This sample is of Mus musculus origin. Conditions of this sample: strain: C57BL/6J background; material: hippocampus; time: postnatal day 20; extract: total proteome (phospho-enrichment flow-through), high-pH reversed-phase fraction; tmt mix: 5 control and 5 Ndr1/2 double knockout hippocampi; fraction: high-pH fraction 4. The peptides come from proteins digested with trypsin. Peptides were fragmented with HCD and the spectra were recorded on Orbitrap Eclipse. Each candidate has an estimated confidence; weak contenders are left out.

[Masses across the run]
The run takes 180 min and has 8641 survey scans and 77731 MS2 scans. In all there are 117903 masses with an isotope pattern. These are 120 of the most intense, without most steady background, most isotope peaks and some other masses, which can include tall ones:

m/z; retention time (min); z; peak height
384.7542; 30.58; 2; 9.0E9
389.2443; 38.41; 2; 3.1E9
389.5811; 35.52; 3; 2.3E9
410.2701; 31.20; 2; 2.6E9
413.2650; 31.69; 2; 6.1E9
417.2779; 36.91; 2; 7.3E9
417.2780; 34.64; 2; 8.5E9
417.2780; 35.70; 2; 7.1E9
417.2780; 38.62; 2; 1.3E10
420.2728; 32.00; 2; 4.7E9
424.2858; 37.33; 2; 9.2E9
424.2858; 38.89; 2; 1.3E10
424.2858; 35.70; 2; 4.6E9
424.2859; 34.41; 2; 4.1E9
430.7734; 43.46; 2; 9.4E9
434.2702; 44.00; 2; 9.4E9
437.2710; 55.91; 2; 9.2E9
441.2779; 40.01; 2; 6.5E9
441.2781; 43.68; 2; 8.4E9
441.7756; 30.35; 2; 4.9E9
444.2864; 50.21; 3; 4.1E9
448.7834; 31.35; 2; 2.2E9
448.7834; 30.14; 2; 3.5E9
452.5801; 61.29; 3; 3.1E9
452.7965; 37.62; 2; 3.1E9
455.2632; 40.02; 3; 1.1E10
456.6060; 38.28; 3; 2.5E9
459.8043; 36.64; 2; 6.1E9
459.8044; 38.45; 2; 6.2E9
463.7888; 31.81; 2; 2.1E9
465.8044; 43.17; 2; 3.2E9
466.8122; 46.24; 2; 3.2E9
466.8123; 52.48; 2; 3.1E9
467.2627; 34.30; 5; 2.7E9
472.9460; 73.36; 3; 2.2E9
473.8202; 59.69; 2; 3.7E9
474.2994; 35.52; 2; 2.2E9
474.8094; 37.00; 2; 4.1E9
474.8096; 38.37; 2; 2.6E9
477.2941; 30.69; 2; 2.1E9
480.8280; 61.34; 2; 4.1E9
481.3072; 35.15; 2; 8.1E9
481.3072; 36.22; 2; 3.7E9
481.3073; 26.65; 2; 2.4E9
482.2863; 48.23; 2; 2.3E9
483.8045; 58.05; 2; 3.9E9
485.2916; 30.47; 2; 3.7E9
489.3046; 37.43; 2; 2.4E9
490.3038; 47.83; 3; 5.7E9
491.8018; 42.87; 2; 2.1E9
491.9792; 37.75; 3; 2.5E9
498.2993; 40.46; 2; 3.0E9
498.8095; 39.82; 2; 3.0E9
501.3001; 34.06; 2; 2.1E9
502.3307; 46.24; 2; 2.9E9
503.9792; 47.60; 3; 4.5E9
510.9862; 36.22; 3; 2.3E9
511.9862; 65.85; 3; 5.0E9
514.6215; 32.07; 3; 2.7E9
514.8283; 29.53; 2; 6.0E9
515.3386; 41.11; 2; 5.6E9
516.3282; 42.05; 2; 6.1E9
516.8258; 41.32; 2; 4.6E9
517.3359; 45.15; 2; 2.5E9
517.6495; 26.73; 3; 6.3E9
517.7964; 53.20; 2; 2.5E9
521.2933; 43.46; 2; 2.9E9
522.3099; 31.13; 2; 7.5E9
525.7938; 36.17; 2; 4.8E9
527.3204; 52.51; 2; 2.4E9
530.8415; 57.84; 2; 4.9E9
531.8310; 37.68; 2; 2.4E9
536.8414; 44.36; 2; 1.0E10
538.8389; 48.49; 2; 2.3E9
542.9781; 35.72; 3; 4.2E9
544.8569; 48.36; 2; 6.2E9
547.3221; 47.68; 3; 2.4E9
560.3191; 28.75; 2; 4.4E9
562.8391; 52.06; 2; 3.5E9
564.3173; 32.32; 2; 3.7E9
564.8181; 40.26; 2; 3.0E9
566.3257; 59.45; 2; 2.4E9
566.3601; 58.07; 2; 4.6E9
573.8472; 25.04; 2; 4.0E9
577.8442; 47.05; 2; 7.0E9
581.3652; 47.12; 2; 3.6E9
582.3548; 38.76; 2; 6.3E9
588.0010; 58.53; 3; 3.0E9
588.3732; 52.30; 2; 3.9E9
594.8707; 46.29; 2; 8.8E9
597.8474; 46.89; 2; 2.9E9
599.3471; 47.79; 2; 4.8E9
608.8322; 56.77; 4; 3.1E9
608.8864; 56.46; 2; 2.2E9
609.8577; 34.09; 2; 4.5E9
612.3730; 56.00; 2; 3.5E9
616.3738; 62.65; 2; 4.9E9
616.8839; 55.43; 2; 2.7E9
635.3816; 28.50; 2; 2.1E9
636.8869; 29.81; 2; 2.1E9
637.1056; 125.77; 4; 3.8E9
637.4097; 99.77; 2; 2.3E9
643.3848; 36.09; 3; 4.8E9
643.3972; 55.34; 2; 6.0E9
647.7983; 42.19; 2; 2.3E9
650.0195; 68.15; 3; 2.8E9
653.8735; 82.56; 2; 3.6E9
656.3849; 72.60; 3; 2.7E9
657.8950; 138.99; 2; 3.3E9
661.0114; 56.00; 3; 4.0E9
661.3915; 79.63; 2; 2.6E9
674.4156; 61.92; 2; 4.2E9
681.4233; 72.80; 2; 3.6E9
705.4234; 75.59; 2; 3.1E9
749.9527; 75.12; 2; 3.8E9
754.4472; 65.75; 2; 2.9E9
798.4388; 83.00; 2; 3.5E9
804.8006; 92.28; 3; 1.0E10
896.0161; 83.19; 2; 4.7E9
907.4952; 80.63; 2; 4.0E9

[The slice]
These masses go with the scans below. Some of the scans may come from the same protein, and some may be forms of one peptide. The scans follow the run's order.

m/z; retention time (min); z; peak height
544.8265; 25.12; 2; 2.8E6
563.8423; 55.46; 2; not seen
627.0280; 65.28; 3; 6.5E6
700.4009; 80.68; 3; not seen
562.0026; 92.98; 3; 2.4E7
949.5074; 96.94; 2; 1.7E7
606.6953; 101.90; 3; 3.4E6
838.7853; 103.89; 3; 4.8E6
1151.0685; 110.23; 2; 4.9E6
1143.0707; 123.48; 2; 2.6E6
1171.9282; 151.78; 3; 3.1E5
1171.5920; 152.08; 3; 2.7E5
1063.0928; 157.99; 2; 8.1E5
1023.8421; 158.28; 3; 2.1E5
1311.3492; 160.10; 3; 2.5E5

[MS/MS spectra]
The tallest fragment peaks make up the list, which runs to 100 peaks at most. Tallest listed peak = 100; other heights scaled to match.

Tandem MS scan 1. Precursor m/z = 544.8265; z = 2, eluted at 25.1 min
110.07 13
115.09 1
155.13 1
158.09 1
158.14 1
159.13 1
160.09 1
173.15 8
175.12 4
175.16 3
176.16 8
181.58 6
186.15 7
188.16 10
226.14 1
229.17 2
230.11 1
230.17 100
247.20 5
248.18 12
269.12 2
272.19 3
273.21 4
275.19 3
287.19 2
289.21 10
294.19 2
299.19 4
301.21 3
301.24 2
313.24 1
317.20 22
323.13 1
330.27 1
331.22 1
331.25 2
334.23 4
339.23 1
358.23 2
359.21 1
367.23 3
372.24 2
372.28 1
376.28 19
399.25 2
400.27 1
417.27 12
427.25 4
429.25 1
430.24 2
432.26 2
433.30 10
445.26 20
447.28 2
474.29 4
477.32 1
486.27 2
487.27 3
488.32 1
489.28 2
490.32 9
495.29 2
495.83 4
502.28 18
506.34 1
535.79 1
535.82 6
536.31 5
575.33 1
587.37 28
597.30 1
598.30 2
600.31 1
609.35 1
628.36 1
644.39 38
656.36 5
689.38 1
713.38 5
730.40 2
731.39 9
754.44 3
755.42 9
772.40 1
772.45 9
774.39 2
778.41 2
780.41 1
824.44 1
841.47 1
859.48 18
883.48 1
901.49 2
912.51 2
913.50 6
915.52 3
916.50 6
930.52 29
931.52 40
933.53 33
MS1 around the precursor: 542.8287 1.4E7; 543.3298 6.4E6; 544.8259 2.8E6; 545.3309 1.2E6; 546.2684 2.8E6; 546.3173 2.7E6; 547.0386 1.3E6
What each peak is:
* 376.28 = y1
* 433.30 = y2
* 490.32 = y3
* 587.37 = y4
* 294.19 = y4(2+)
* 644.39 = y5
* 772.45 = y6
* 317.20 = b1
* 445.26 = b2
* 502.28 = b3
* 656.36 = b5
* 713.38 = b6
* 755.42 = y6-NH3
* 427.25 = b2-H2O
* 289.21 = a1
* 417.27 = a2
* 474.29 = a3
* 628.36 = a5
* 535.82 = p-H2O(2+)
* 536.31 = p-NH3(2+)
* 269.12 = internal GPGG
* 230.17 = tag ion
Candidate sequences: {"[+229.1629]-SQGPGGK[+229.1629]": "secure"}

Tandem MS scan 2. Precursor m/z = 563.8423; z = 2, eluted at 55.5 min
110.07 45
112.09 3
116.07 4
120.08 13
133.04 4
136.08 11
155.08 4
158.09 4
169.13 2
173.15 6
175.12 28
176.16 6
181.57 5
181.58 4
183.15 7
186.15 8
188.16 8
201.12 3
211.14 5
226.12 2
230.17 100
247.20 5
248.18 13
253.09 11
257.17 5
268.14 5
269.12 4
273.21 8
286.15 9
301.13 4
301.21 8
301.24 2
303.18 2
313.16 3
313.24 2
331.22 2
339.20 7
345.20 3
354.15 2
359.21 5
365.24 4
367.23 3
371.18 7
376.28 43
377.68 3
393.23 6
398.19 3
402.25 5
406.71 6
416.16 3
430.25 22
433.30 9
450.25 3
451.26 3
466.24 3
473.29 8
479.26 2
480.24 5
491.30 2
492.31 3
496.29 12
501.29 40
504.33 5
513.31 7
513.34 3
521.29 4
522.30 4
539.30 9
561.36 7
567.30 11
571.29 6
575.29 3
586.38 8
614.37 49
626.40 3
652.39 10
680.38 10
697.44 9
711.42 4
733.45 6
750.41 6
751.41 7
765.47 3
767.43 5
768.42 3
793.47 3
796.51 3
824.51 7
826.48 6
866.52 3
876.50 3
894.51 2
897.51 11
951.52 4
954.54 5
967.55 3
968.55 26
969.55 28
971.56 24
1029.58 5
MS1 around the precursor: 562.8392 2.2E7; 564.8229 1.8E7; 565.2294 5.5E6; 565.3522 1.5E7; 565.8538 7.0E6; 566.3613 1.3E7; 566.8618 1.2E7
What each peak is:
* 175.12 = y1
* 303.18 = y2
* 513.31 = y4
* 626.40 = y5
* 697.44 = y6
* 826.48 = y7
* 301.21 = b1
* 430.25 = b2
* 501.29 = b3
* 614.37 = b4
* 711.42 = b5
* 824.51 = b6
* 158.09 = y1-NH3
* 286.15 = y2-NH3
* 496.29 = y4-NH3
* 273.21 = a1
* 402.25 = a2
* 473.29 = a3
* 586.38 = a4
* 796.51 = a6
* 339.20 = internal PLQ
* 112.09 = imm(R-NH3)
* 230.17 = tag ion
Candidate sequences: {"[+229.1629]-AEALPLQR": "secure"}

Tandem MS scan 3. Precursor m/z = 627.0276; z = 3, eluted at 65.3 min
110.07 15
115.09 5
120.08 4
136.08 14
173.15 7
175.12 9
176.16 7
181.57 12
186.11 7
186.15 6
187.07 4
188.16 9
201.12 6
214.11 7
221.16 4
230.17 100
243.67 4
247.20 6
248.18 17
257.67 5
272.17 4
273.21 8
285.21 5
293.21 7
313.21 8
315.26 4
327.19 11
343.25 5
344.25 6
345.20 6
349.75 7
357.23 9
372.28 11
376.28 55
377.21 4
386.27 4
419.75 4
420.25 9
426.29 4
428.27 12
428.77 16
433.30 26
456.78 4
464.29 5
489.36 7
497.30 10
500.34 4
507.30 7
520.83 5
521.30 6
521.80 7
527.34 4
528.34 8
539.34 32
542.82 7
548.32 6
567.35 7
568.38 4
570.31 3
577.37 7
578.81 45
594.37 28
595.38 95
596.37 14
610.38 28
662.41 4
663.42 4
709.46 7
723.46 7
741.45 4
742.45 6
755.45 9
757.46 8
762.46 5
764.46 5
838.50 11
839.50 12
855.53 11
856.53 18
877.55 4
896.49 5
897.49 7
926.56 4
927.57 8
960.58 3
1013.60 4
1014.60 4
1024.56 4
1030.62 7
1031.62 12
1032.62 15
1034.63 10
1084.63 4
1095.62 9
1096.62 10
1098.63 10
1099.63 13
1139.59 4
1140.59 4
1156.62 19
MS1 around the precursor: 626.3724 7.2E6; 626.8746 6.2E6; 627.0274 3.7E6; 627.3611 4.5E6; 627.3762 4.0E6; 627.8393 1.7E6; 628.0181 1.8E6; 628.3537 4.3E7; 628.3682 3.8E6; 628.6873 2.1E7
What each peak is:
* 376.28 = y1
* 539.34 = y2
* 610.38 = y3
* 723.46 = y4
* 1024.56 = y7
* 386.27 = b1
* 257.67 = b2(2+)
* 855.53 = b5
* 428.27 = b5(2+)
* 456.78 = b6(2+)
* 521.30 = b7(2+)
* 1156.62 = b8
* 578.81 = b8(2+)
* 497.30 = b2-NH3
* 596.37 = b3-NH3
* 709.46 = b4-NH3
* 1139.59 = b8-NH3
* 136.08 = imm(Y)
* 230.17 = tag ion
* 521.80 = b7(2+)+i
* 1140.59 = b8-NH3+i
Candidate sequences: {"[+229.1629]-RQVLEGEDIAYK[+229.1629]": "secure"}

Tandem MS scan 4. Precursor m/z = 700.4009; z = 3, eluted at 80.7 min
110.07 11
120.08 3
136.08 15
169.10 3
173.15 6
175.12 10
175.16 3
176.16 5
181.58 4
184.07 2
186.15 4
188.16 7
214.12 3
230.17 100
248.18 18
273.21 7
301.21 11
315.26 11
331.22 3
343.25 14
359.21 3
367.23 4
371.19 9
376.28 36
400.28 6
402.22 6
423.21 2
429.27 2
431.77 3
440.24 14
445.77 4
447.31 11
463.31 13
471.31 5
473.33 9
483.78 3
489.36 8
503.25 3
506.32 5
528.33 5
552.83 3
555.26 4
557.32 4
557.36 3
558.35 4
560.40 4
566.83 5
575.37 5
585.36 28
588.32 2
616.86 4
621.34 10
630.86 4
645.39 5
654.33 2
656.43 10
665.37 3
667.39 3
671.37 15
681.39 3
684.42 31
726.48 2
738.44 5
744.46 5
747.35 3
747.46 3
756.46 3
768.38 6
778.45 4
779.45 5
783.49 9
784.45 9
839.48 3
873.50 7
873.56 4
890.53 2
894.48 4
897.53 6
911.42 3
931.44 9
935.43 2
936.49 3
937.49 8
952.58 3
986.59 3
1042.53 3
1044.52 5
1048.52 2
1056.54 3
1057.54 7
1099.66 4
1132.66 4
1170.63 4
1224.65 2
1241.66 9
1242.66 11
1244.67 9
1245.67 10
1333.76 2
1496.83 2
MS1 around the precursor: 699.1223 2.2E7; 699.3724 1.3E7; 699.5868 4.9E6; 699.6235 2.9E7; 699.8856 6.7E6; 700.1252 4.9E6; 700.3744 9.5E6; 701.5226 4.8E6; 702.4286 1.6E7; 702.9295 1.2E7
What each peak is:
* 376.28 = y1
* 447.31 = y2
* 575.37 = y3
* 738.44 = y4
* 839.48 = y5
* 343.25 = b1
* 506.32 = b2
* 890.53 = b5
* 445.77 = b5(2+)
* 1132.66 = b7
* 566.83 = b7(2+)
* 630.86 = b8(2+)
* 681.39 = b9(2+)
* 557.36 = y3-H2O
* 558.35 = y3-NH3
* 645.39 = b3-NH3
* 744.46 = b4-NH3
* 873.50 = b5-NH3
* 986.59 = b6-NH3
* 315.26 = a1
* 371.19 = internal LEQ
* 136.08 = imm(Y)
* 230.17 = tag ion
Candidate sequences: {"[+229.1629]-LYRVELEQTYQAK[+229.1629]": "secure"}
Probable second peptide in the scan: [+229.1629]-IYDLSDSK[+229.1629]/2 at m/z 699.90, with y2 463.31, b3 621.34, y4 665.37, y5 778.45, b6 936.49, y7 1056.54

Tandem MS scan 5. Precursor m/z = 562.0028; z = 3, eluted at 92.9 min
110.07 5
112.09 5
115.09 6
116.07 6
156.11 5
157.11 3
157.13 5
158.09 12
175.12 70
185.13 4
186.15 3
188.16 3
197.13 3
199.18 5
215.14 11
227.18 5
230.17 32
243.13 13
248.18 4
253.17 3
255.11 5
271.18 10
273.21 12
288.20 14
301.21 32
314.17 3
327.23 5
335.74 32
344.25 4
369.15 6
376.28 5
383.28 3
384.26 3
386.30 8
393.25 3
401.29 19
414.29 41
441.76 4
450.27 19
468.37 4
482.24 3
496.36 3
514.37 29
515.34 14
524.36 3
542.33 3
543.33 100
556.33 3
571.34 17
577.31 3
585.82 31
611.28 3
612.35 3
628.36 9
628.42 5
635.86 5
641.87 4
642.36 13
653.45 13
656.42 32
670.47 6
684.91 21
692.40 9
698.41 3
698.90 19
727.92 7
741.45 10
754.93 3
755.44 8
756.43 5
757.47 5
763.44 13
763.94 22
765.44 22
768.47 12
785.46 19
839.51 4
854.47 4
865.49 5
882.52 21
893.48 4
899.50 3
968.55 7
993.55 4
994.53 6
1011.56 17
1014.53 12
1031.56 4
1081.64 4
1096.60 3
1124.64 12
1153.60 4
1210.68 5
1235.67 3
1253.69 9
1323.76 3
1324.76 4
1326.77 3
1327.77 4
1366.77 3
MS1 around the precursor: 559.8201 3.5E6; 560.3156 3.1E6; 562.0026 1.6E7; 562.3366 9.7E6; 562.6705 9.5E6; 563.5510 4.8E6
What each peak is:
* 175.12 = y1
* 288.20 = y2
* 401.29 = y3
* 514.37 = y4
* 670.47 = y5
* 335.74 = y5(2+)
* 393.25 = y6(2+)
* 450.27 = y7(2+)
* 571.34 = y9(2+)
* 635.86 = y10(2+)
* 692.40 = y11(2+)
* 301.21 = b1
* 414.29 = b2
* 543.33 = b3
* 656.42 = b4
* 785.46 = b5
* 899.50 = b6
* 1014.53 = b7
* 585.82 = b8(2+)
* 642.36 = b9(2+)
* 698.90 = b10(2+)
* 157.11 = y1-H2O
* 158.09 = y1-NH3
* 271.18 = y2-NH3
* 383.28 = y3-H2O
* 384.26 = y3-NH3
* 496.36 = y4-H2O
* 653.45 = y5-NH3
* 327.23 = y5-NH3(2+)
* 768.47 = y6-NH3
* 882.52 = y7-NH3
* 441.76 = y7-NH3(2+)
* 1011.56 = y8-NH3
* 1124.64 = y9-NH3
* 1253.69 = y10-NH3
* 1366.77 = y11-NH3
* 1153.60 = b8-NH3
* 577.31 = b8-NH3(2+)
* 273.21 = a1
* 386.30 = a2
* 515.34 = a3
* 628.42 = a4
* 757.47 = a5
* 556.33 = p-NH3(3+)
* 199.18 = internal LL-CO
* 215.14 = internal LE-CO
* 227.18 = internal LL
* 243.13 = internal LE
* 112.09 = imm(R-NH3)
* 230.17 = tag ion
Candidate sequences: {"[+229.1629]-ALELENDRLLLR": "secure"}

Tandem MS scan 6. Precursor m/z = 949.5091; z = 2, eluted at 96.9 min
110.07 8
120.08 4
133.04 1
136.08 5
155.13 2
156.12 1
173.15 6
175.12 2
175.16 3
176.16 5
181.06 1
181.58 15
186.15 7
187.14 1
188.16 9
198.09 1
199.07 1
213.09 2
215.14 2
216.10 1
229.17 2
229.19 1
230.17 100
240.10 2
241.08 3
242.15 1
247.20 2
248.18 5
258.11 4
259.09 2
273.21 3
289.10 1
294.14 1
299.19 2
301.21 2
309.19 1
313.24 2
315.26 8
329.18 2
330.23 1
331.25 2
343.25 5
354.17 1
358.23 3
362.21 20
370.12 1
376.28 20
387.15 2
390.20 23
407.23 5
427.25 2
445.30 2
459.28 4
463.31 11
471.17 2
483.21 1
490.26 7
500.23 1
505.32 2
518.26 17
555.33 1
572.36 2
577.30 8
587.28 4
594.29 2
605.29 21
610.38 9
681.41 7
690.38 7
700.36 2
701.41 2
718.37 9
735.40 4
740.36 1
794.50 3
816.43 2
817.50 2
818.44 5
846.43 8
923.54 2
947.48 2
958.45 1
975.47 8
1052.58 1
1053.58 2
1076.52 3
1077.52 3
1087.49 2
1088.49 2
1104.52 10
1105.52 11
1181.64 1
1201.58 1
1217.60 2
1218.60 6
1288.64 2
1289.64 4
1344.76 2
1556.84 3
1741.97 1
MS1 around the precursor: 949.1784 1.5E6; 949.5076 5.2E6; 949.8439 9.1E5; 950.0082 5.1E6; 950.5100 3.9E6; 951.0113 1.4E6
What each peak is:
* 376.28 = y1
* 463.31 = y2
* 610.38 = y3
* 681.41 = y4
* 794.50 = y5
* 923.54 = y6
* 1052.58 = y7
* 390.20 = b1
* 518.26 = b2
* 605.29 = b3
* 718.37 = b4
* 846.43 = b5
* 975.47 = b6
* 1104.52 = b7
* 1217.60 = b8
* 1288.64 = b9
* 445.30 = y2-H2O
* 587.28 = b3-H2O
* 700.36 = b4-H2O
* 958.45 = b6-NH3
* 1087.49 = b7-NH3
* 362.21 = a1
* 490.26 = a2
* 577.30 = a3
* 690.38 = a4
* 818.44 = a5
* 947.48 = a6
* 1076.52 = a7
* 329.18 = internal QSL
* 387.15 = internal QEE
* 500.23 = internal LQEE
* 120.08 = imm(F)
* 133.04 = imm(C(cam))
* 230.17 = tag ion
* 1053.58 = y7+i
* 1077.52 = a7+i
* 1088.49 = b7-NH3+i
* 1105.52 = b7+i
Candidate sequences: {"[+229.1629]-C[+57.0215]QSLQEELAFSK[+229.1629]": "secure"}

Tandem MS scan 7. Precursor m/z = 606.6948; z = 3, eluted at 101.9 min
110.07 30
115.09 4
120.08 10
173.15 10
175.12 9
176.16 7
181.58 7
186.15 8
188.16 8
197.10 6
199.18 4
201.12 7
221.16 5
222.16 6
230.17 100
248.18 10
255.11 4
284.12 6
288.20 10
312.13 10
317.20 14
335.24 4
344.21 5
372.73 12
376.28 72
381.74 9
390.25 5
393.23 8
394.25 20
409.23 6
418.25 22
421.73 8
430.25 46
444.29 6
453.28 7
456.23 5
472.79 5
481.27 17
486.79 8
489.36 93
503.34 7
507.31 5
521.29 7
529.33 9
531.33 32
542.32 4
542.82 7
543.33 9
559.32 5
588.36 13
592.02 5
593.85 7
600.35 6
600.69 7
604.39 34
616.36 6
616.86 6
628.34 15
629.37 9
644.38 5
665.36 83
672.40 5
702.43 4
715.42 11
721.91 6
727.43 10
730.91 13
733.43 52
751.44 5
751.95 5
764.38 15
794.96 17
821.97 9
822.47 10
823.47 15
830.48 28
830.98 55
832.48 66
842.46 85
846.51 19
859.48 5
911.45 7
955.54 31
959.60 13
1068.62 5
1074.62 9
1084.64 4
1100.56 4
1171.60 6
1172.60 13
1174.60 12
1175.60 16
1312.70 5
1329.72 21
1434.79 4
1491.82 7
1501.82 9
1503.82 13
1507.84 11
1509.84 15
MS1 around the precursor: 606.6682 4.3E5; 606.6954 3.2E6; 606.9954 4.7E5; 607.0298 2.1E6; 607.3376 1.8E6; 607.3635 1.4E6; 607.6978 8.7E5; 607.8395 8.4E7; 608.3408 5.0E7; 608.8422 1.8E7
What each peak is:
* 376.28 = y1
* 489.36 = y2
* 604.39 = y3
* 733.43 = y4
* 846.51 = y5
* 959.60 = y6
* 1074.62 = y7
* 644.38 = y9(2+)
* 751.44 = y11(2+)
* 317.20 = b1
* 418.25 = b2
* 531.33 = b3
* 588.36 = b4
* 372.73 = b5(2+)
* 859.48 = b6
* 430.25 = b6(2+)
* 486.79 = b7(2+)
* 543.33 = b8(2+)
* 1329.72 = b10
* 665.36 = b10(2+)
* 721.91 = b11(2+)
* 715.42 = y4-H2O
* 727.43 = b5-NH3
* 842.46 = b6-NH3
* 421.73 = b6-NH3(2+)
* 955.54 = b7-NH3
* 1068.62 = b8-NH3
* 1312.70 = b10-NH3
* 390.25 = a2
* 503.34 = a3
* 600.69 = p-H2O(3+)
* 230.17 = tag ion
* 751.95 = y11(2+)+i
Candidate sequences: {"[+229.1629]-STIGRDLIEDLK[+229.1629]": "secure"}

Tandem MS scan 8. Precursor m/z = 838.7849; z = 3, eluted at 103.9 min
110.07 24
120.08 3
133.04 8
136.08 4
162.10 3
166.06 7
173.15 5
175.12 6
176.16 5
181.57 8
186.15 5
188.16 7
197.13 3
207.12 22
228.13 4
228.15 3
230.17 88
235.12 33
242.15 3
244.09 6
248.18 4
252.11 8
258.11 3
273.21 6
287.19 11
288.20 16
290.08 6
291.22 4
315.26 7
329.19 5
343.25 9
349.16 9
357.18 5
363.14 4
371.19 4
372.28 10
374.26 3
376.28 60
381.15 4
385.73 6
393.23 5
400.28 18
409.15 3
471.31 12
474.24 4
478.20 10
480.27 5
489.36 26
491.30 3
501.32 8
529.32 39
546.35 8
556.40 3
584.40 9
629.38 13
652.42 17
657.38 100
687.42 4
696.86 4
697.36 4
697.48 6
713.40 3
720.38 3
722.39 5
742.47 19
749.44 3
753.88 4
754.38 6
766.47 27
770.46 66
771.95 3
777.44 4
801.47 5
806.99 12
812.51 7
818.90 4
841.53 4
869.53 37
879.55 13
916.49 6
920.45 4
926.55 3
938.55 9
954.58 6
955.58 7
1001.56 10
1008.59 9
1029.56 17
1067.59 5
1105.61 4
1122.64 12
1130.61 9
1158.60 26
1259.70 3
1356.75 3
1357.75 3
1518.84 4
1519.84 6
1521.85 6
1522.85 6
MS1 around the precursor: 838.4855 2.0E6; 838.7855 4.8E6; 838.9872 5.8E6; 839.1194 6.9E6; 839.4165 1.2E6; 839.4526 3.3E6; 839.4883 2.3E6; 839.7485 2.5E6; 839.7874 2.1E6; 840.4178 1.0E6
What each peak is:
* 376.28 = y1
* 489.36 = y2
* 652.42 = y3
* 766.47 = y4
* 879.55 = y5
* 1008.59 = y6
* 1122.64 = y7
* 1259.70 = y8
* 1356.75 = y9
* 287.19 = b1
* 400.28 = b2
* 529.32 = b3
* 657.38 = b4
* 770.46 = b5
* 869.53 = b6
* 1029.56 = b7
* 1158.60 = b8
* 696.86 = b10(2+)
* 753.88 = b11(2+)
* 749.44 = y4-NH3
* 1105.61 = y7-NH3
* 372.28 = a2
* 501.32 = a3
* 629.38 = a4
* 742.47 = a5
* 841.53 = a6
* 1001.56 = a7
* 1130.61 = a8
* 207.12 = internal PH-CO
* 228.13 = internal IN
* 235.12 = internal PH
* 242.15 = internal QI
* 244.09 = internal NE
* 252.11 = internal HN
* 258.11 = internal EQ
* 290.08 = internal C[+57.0215]E
* 349.16 = internal PHN
* 357.18 = internal NEI
* 363.14 = internal HNE-H2O
* 371.19 = internal LEQ
* 381.15 = internal HNE
* 478.20 = internal EPHN
* 110.07 = imm(H)
* 133.04 = imm(C(cam))
* 136.08 = imm(Y)
* 230.17 = tag ion
* 697.36 = b10(2+)+i
* 754.38 = b11(2+)+i
* 1357.75 = y9+i
Candidate sequences: {"[+229.1629]-GLEQIVC[+57.0215]EPHNEINYLK[+229.1629]": "secure"}

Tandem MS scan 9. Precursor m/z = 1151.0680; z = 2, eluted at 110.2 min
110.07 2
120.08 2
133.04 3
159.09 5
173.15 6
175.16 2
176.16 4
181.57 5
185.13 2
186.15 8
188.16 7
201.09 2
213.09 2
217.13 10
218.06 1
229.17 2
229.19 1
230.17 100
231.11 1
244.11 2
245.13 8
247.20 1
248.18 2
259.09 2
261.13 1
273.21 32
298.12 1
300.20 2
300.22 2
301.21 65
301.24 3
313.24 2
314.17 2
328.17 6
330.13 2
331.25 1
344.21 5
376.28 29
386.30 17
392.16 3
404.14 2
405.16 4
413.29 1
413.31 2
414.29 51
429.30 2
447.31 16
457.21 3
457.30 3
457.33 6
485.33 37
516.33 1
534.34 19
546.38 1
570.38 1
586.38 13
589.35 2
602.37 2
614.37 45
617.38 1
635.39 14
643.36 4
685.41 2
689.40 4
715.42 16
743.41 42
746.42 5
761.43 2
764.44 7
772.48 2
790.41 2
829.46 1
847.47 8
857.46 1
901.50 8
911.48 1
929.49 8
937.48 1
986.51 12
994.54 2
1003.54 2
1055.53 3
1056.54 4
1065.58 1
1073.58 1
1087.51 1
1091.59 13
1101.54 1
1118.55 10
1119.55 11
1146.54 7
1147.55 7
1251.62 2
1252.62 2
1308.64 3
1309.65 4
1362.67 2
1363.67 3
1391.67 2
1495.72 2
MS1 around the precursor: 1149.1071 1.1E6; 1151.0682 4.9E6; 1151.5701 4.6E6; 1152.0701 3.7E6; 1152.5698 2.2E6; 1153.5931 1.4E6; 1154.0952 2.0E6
What each peak is:
* 376.28 = y1
* 447.31 = y2
* 534.34 = y3
* 635.39 = y4
* 764.44 = y5
* 911.48 = y6
* 301.21 = b1
* 414.29 = b2
* 485.33 = b3
* 614.37 = b4
* 743.41 = b5
* 929.49 = b6
* 986.51 = b7
* 1146.54 = b8
* 429.30 = y2-H2O
* 516.33 = y3-H2O
* 617.38 = y4-H2O
* 746.42 = y5-H2O
* 847.47 = y6-CH4SO
* 994.54 = y7-CH4SO
* 1091.59 = y8-CH4SO
* 1251.62 = y9-CH4SO
* 1308.64 = y10-CH4SO
* 273.21 = a1
* 386.30 = a2
* 457.33 = a3
* 586.38 = a4
* 715.42 = a5
* 901.50 = a6
* 1118.55 = a8
* 185.13 = internal LA
* 201.09 = internal AE
* 217.13 = internal PF-CO
* 218.06 = internal GC[+57.0215]
* 244.11 = internal WG
* 245.13 = internal PF
* 259.09 = internal EE
* 314.17 = internal LAE
* 330.13 = internal AEE
* 392.16 = internal PFM[+15.9949]
* 404.14 = internal WGC[+57.0215]
* 405.16 = internal C[+57.0215]PF
* 120.08 = imm(F)
* 133.04 = imm(C(cam))
* 159.09 = imm(W)
* 230.17 = tag ion
* 1119.55 = a8+i
* 1147.55 = b8+i
* 1252.62 = y9-CH4SO+i
* 1309.65 = y10-CH4SO+i
Candidate sequences: {"[+229.1629]-ALAEEWGC[+57.0215]PFM[+15.9949]ETSAK[+229.1629]": "secure"}

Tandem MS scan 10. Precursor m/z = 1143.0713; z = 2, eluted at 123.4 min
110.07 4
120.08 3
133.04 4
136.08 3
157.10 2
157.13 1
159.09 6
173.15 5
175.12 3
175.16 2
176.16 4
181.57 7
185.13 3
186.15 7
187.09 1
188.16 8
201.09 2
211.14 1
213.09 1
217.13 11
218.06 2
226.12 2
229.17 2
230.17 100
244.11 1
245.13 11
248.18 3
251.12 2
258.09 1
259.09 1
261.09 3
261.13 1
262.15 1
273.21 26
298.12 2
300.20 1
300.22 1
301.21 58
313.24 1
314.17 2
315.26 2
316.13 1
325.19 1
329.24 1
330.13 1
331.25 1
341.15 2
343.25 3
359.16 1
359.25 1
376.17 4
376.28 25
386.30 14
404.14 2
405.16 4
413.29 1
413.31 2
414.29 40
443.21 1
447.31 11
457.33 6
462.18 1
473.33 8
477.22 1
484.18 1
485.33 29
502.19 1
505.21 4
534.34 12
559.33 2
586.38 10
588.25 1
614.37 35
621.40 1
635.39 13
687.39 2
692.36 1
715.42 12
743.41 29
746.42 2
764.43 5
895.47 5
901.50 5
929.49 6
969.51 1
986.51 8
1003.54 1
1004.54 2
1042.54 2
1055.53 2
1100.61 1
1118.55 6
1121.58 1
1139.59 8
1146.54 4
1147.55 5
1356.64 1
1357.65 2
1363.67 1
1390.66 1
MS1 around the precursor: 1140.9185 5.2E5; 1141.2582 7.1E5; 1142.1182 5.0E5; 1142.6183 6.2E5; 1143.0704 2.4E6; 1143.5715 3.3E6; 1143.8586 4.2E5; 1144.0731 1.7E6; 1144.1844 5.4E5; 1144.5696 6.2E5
Relative to scan 9, the neutral mass is about 15.99 Da lighter. Recurring here: scan 9's b6, b7, b8, y1, y2, y3, y4 and y5. Moved by the same mass: scan 9's y6 to 895.47.
What each peak is:
* 376.28 = y1
* 447.31 = y2
* 534.34 = y3
* 635.39 = y4
* 764.43 = y5
* 895.47 = y6
* 1042.54 = y7
* 1139.59 = y8
* 1356.64 = y10
* 301.21 = b1
* 414.29 = b2
* 485.33 = b3
* 614.37 = b4
* 743.41 = b5
* 929.49 = b6
* 986.51 = b7
* 1146.54 = b8
* 1390.66 = b10
* 359.25 = y1-NH3
* 746.42 = y5-H2O
* 1121.58 = y8-H2O
* 273.21 = a1
* 386.30 = a2
* 457.33 = a3
* 586.38 = a4
* 715.42 = a5
* 901.50 = a6
* 1118.55 = a8
* 157.13 = internal LA-CO
* 185.13 = internal LA
* 201.09 = internal AE
* 217.13 = internal PF-CO
* 218.06 = internal GC[+57.0215]
* 244.11 = internal WG
* 245.13 = internal PF
* 258.09 = internal C[+57.0215]P
* 259.09 = internal EE
* 261.09 = internal ME
* 298.12 = internal EW-H2O
* 314.17 = internal LAE
* 316.13 = internal EW
* 330.13 = internal AEE
* 376.17 = internal PFM
* 404.14 = internal WGC[+57.0215]
* 405.16 = internal C[+57.0215]PF
* 443.21 = internal LAEE
* 462.18 = internal GC[+57.0215]PF
* 502.19 = internal EEWG
* 505.21 = internal PFME
* 120.08 = imm(F)
* 133.04 = imm(C(cam))
* 159.09 = imm(W)
* 230.17 = tag ion
* 1147.55 = b8+i
* 1357.65 = y10+i
Candidate sequences: {"[+229.1629]-ALAEEWGC[+57.0215]PFMETSAK[+229.1629]": "secure"}

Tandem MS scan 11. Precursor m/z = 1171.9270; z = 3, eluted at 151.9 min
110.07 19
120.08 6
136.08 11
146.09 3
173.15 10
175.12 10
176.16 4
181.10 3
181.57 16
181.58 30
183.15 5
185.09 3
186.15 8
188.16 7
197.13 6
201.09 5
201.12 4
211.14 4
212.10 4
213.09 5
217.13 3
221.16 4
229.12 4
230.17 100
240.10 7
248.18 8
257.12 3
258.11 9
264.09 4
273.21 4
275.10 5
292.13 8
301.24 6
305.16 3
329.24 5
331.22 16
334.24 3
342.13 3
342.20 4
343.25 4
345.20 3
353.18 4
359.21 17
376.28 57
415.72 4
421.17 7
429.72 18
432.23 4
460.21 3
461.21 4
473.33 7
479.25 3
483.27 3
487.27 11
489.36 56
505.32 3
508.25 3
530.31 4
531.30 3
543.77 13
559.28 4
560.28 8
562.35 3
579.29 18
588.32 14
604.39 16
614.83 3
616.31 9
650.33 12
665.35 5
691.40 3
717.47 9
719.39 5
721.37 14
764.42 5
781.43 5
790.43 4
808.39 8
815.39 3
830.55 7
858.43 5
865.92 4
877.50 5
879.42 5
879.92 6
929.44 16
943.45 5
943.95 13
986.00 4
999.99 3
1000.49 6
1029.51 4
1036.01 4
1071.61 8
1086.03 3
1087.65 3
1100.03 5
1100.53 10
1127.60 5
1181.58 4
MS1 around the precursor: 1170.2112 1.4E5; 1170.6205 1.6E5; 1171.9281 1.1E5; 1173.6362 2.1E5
What each peak is:
* 376.28 = y1
* 489.36 = y2
* 604.39 = y3
* 717.47 = y4
* 830.55 = y5
* 1087.65 = y7
* 359.21 = b1
* 487.27 = b2
* 616.31 = b3
* 929.44 = b6-CH4SO
* 331.22 = a1
* 588.32 = a3
* 342.20 = internal LLD
* 421.17 = internal EYQ
* 136.08 = imm(Y)
* 230.17 = tag ion
Candidate sequences: {"[+229.1629]-EQEM[+15.9949]TEVRDAMQQQLAEYQELLDIK[+229.1629] at M+1": "uncertain", "[+229.1629]-EQEMTEVRDAM[+15.9949]QQQLAEYQELLDIK[+229.1629] at M+1": "outside chance"}

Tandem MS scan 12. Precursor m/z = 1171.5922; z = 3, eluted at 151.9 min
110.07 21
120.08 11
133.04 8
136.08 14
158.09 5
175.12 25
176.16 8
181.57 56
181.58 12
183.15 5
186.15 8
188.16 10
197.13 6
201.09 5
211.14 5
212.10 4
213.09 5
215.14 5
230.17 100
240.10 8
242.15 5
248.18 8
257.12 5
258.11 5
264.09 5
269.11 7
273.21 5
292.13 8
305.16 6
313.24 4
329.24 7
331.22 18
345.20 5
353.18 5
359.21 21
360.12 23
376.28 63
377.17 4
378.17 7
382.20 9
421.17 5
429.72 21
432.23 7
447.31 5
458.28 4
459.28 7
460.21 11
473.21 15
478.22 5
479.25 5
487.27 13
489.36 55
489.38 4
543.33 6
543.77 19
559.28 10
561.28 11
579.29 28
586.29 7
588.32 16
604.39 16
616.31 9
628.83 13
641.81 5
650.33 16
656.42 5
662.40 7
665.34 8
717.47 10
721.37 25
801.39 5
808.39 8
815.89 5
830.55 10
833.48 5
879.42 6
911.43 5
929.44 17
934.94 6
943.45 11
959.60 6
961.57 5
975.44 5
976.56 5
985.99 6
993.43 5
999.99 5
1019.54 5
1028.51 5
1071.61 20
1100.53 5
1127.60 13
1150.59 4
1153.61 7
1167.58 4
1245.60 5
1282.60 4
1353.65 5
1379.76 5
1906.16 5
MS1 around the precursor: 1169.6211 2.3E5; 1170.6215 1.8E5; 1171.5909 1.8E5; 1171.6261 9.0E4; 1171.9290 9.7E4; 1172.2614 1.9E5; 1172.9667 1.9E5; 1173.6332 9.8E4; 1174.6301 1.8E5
What each peak is:
* 376.28 = y1
* 489.36 = y2
* 604.39 = y3
* 717.47 = y4
* 830.55 = y5
* 959.60 = y6
* 1379.76 = y9
* 359.21 = b1
* 487.27 = b2
* 616.31 = b3
* 993.43 = b6
* 975.44 = b14(2+)
* 929.44 = b6-CH4SO
* 1028.51 = b7-CH4SO
* 331.22 = a1
* 459.28 = a2
* 588.32 = a3
* 421.17 = internal EYQ
* 136.08 = imm(Y)
* 230.17 = tag ion
Candidate sequences: {"[+229.1629]-EQEM[+15.9949]TEVRDAMQQQLAEYQELLDIK[+229.1629]": "probable", "[+229.1629]-EQEMTEVRDAM[+15.9949]QQQLAEYQELLDIK[+229.1629]": "outside chance"}

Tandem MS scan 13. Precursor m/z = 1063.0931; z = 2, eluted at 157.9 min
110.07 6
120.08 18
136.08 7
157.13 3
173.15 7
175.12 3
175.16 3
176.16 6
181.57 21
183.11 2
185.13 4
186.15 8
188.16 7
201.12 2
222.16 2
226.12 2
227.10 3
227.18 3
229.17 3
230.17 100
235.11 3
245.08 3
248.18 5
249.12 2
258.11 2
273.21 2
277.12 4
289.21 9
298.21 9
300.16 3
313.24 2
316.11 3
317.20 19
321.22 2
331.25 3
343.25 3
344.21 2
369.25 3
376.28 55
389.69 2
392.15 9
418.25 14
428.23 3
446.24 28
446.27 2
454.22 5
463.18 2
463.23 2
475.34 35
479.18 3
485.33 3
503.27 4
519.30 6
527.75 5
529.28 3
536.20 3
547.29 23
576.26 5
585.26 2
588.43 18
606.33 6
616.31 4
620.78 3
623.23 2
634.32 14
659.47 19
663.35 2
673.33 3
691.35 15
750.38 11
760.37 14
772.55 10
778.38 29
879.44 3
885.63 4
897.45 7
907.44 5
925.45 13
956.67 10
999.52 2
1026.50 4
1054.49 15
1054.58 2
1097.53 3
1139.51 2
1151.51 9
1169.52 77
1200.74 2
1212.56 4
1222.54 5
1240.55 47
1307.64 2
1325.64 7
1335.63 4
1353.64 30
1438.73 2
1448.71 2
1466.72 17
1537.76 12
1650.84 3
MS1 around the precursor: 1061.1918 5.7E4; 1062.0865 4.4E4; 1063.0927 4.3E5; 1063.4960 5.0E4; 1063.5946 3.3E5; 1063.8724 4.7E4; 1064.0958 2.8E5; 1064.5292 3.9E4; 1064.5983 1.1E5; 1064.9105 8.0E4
What each peak is:
* 376.28 = y1
* 475.34 = y2
* 588.43 = y3
* 659.47 = y4
* 772.55 = y5
* 885.63 = y6
* 956.67 = y7
* 1200.74 = y9
* 317.20 = b1
* 446.24 = b2
* 547.29 = b3
* 634.32 = b4
* 691.35 = b5
* 778.38 = b6
* 925.45 = b7
* 1054.49 = b8
* 1169.52 = b9
* 1240.55 = b10
* 1353.64 = b11
* 1466.72 = b12
* 1537.76 = b13
* 1650.84 = b14
* 428.23 = b2-H2O
* 529.28 = b3-H2O
* 616.31 = b4-H2O
* 673.33 = b5-H2O
* 760.37 = b6-H2O
* 907.44 = b7-H2O
* 1151.51 = b9-H2O
* 1222.54 = b10-H2O
* 1335.63 = b11-H2O
* 1448.71 = b12-H2O
* 289.21 = a1
* 418.25 = a2
* 519.30 = a3
* 606.33 = a4
* 663.35 = a5
* 750.38 = a6
* 897.45 = a7
* 1026.50 = a8
* 1212.56 = a10
* 1325.64 = a11
* 1438.73 = a12
* 1054.58 = p-NH3(2+)
* 157.13 = internal AL-CO
* 185.13 = internal AL
* 227.18 = internal LL
* 235.11 = internal SF
* 245.08 = internal ED
* 249.12 = internal FE-CO
* 277.12 = internal FE
* 298.21 = internal ALL
* 300.16 = internal DAL
* 316.11 = internal EDA
* 369.25 = internal ALLA
* 392.15 = internal FED
* 463.18 = internal FEDA
* 479.18 = internal SFED
* 120.08 = imm(F)
* 230.17 = tag ion
Candidate sequences: {"[+229.1629]-SETSGSFEDALLAIVK[+229.1629]": "secure"}

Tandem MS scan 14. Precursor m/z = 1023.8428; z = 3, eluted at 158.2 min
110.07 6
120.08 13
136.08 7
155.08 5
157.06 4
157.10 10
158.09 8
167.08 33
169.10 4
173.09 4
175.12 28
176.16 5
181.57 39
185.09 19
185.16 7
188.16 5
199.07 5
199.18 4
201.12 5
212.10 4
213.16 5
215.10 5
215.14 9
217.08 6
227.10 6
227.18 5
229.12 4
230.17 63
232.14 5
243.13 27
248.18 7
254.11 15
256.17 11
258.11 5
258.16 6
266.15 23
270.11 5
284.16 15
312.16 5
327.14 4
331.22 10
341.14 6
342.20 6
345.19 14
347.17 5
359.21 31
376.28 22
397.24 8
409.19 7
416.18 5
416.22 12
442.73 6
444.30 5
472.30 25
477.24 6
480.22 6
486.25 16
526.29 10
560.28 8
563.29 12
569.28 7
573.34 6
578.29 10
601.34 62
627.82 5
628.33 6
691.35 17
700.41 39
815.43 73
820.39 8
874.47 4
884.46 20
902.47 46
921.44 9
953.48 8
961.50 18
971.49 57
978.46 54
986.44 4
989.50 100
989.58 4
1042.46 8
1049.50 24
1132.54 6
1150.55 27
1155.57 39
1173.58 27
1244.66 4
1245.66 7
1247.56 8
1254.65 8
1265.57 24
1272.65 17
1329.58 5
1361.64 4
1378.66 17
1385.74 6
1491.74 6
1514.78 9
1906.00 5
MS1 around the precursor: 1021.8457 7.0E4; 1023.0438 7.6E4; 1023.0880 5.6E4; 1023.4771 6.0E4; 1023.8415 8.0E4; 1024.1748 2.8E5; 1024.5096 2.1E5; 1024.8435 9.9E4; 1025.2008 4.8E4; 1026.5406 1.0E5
What each peak is:
* 175.12 = y1
* 409.19 = y3
* 480.22 = y4
* 1042.46 = y9
* 1329.58 = y12
* 359.21 = b1
* 472.30 = b2
* 601.34 = b3
* 700.41 = b4
* 815.43 = b5
* 902.47 = b6
* 989.50 = b7
* 1173.58 = b9
* 1272.65 = b10
* 1385.74 = b11
* 1514.78 = b12
* 158.09 = y1-NH3
* 258.16 = y2-CH4SO
* 345.19 = y3-CH4SO
* 416.22 = y4-CH4SO
* 563.29 = y5-CH4SO
* 691.35 = y6-CH4SO
* 820.39 = y7-CH4SO
* 921.44 = y8-CH4SO
* 978.46 = y9-CH4SO
* 1049.50 = y10-CH4SO
* 1150.55 = y11-CH4SO
* 1265.57 = y12-CH4SO
* 1378.66 = y13-CH4SO
* 1491.74 = y14-CH4SO
* 884.46 = b6-H2O
* 971.49 = b7-H2O
* 1155.57 = b9-H2O
* 1254.65 = b10-H2O
* 331.22 = a1
* 444.30 = a2
* 573.34 = a3
* 874.47 = a6
* 961.50 = a7
* 1244.66 = a10
* 155.08 = internal TA-H2O
* 157.10 = internal SP-CO
* 167.08 = internal SP-H2O
* 173.09 = internal TA
* 185.09 = internal SP
* 185.16 = internal VL-CO
* 199.07 = internal DT-H2O
* 199.18 = internal IL-CO
* 201.12 = internal EV-CO
* 213.16 = internal VL
* 215.10 = internal VD
* 215.14 = internal IE-CO
* 217.08 = internal DT
* 227.18 = internal IL
* 229.12 = internal EV
* 243.13 = internal IE
* 258.11 = internal EQ
* 266.15 = internal PSV-H2O
* 284.16 = internal PSV
* 342.20 = internal IEV
* 347.17 = internal QFA
* 397.24 = internal PSVL
* 416.18 = internal GTEQ
* 526.29 = internal PSVLE
* 120.08 = imm(F)
* 230.17 = tag ion
Candidate sequences: {"[+229.1629]-EIEVDSSPSVLEILDTAGTEQFASM[+15.9949]R": "secure"}

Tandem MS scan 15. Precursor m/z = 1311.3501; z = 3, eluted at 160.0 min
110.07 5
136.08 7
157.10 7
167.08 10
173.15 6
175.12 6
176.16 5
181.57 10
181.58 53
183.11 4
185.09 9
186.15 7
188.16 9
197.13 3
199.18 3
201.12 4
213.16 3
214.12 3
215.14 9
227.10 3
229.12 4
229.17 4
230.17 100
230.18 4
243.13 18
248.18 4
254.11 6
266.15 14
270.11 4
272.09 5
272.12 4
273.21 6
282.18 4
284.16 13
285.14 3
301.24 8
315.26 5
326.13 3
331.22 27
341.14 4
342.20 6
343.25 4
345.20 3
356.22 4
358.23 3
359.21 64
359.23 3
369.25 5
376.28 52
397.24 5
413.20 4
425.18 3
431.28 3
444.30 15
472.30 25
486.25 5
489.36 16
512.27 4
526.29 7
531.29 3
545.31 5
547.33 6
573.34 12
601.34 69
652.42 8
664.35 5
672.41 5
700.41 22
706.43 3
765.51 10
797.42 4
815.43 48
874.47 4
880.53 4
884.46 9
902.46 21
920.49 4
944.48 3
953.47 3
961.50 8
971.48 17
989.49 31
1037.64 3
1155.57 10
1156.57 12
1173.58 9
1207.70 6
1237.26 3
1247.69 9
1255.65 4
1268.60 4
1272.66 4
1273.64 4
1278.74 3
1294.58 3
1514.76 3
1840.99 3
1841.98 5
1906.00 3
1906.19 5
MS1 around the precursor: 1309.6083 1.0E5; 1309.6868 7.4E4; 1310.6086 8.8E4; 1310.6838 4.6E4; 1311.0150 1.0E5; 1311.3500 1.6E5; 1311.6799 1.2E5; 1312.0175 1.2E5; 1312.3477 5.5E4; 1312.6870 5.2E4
What each peak is:
* 376.28 = y1
* 489.36 = y2
* 652.42 = y3
* 765.51 = y4
* 880.53 = y5
* 1273.64 = y20(2+)
* 359.21 = b1
* 472.30 = b2
* 601.34 = b3
* 700.41 = b4
* 815.43 = b5
* 902.46 = b6
* 989.49 = b7
* 1173.58 = b9
* 1272.66 = b10
* 1514.76 = b12
* 797.42 = b5-H2O
* 884.46 = b6-H2O
* 971.48 = b7-H2O
* 1155.57 = b9-H2O
* 331.22 = a1
* 444.30 = a2
* 573.34 = a3
* 672.41 = a4
* 874.47 = a6
* 961.50 = a7
* 157.10 = internal SP-CO
* 167.08 = internal SP-H2O
* 185.09 = internal SP
* 201.12 = internal EV-CO
* 213.16 = internal VL
* 215.14 = internal IE-CO
* 229.12 = internal EV
* 243.13 = internal IE
* 254.11 = internal SSP-H2O
* 266.15 = internal PSV-H2O
* 272.12 = internal SSP
* 284.16 = internal PSV
* 342.20 = internal IEV
* 356.22 = internal LEI
* 397.24 = internal PSVL
* 526.29 = internal PSVLE
* 136.08 = imm(Y)
* 230.17 = tag ion
* 1156.57 = b9-H2O+i
Candidate sequences: {"[+229.1629]-EIEVDSSPSVLEILDTAGTEQFASM[+15.9949]RDLYIK[+229.1629] at M+1": "secure"}

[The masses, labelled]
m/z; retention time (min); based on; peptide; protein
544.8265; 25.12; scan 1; [+229.1629]-SQGPGGK[+229.1629]; Itga6
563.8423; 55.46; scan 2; [+229.1629]-AEALPLQR; Itga6
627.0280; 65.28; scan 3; [+229.1629]-RQVLEGEDIAYK[+229.1629]; Lmnb2
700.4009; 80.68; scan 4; [+229.1629]-LYRVELEQTYQAK[+229.1629]; Lmnb2
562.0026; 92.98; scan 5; [+229.1629]-ALELENDRLLLR; Lmnb2
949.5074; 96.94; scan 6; [+229.1629]-C[+57.0215]QSLQEELAFSK[+229.1629]; Lmnb2
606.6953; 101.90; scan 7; [+229.1629]-STIGRDLIEDLK[+229.1629]; Anxa4
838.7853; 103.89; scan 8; [+229.1629]-GLEQIVC[+57.0215]EPHNEINYLK[+229.1629]; Itga6
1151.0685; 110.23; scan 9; [+229.1629]-ALAEEWGC[+57.0215]PFM[+15.9949]ETSAK[+229.1629]; Rap2a
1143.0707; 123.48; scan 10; [+229.1629]-ALAEEWGC[+57.0215]PFMETSAK[+229.1629]; Rap2a
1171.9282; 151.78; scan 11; [+229.1629]-EQEM[+15.9949]TEVRDAMQQQLAEYQELLDIK[+229.1629] at M+1 (site uncertain); Lmnb2
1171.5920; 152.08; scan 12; [+229.1629]-EQEM[+15.9949]TEVRDAMQQQLAEYQELLDIK[+229.1629] (site uncertain); Lmnb2
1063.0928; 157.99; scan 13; [+229.1629]-SETSGSFEDALLAIVK[+229.1629]; Anxa4
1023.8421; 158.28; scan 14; [+229.1629]-EIEVDSSPSVLEILDTAGTEQFASM[+15.9949]R; Rap2a (or a close relative)
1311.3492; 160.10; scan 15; [+229.1629]-EIEVDSSPSVLEILDTAGTEQFASM[+15.9949]RDLYIK[+229.1629] at M+1; Rap2a (or a close relative)

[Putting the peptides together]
- Scans 1, 2 and 8: 3 peptides of Integrin alpha-6 (Itga6, Q61739). These scans cover residues 69-76, 121-127 and 875-891 of its 1091 residues.
- Scans 3, 4, 5, 6, 11 and 12: 5 peptides of Lamin-B2 (Lmnb2, P21619). These scans cover residues 44-55, 190-201, 251-263, 335-359 and 481-492 of its 596 residues.
- Scans 7 and 13: 2 peptides of Annexin A4 (Anxa4, P97429). These scans cover residues 58-69 and 226-241 of its 319 residues.
- Scans 9, 10, 14 and 15: 3 peptides of Ras-related protein Rap-2a (Rap2a, Q80ZJ1). These scans cover residues 43-73 and 133-148 of its 183 residues. 2 of the peptides could also come from a close relative.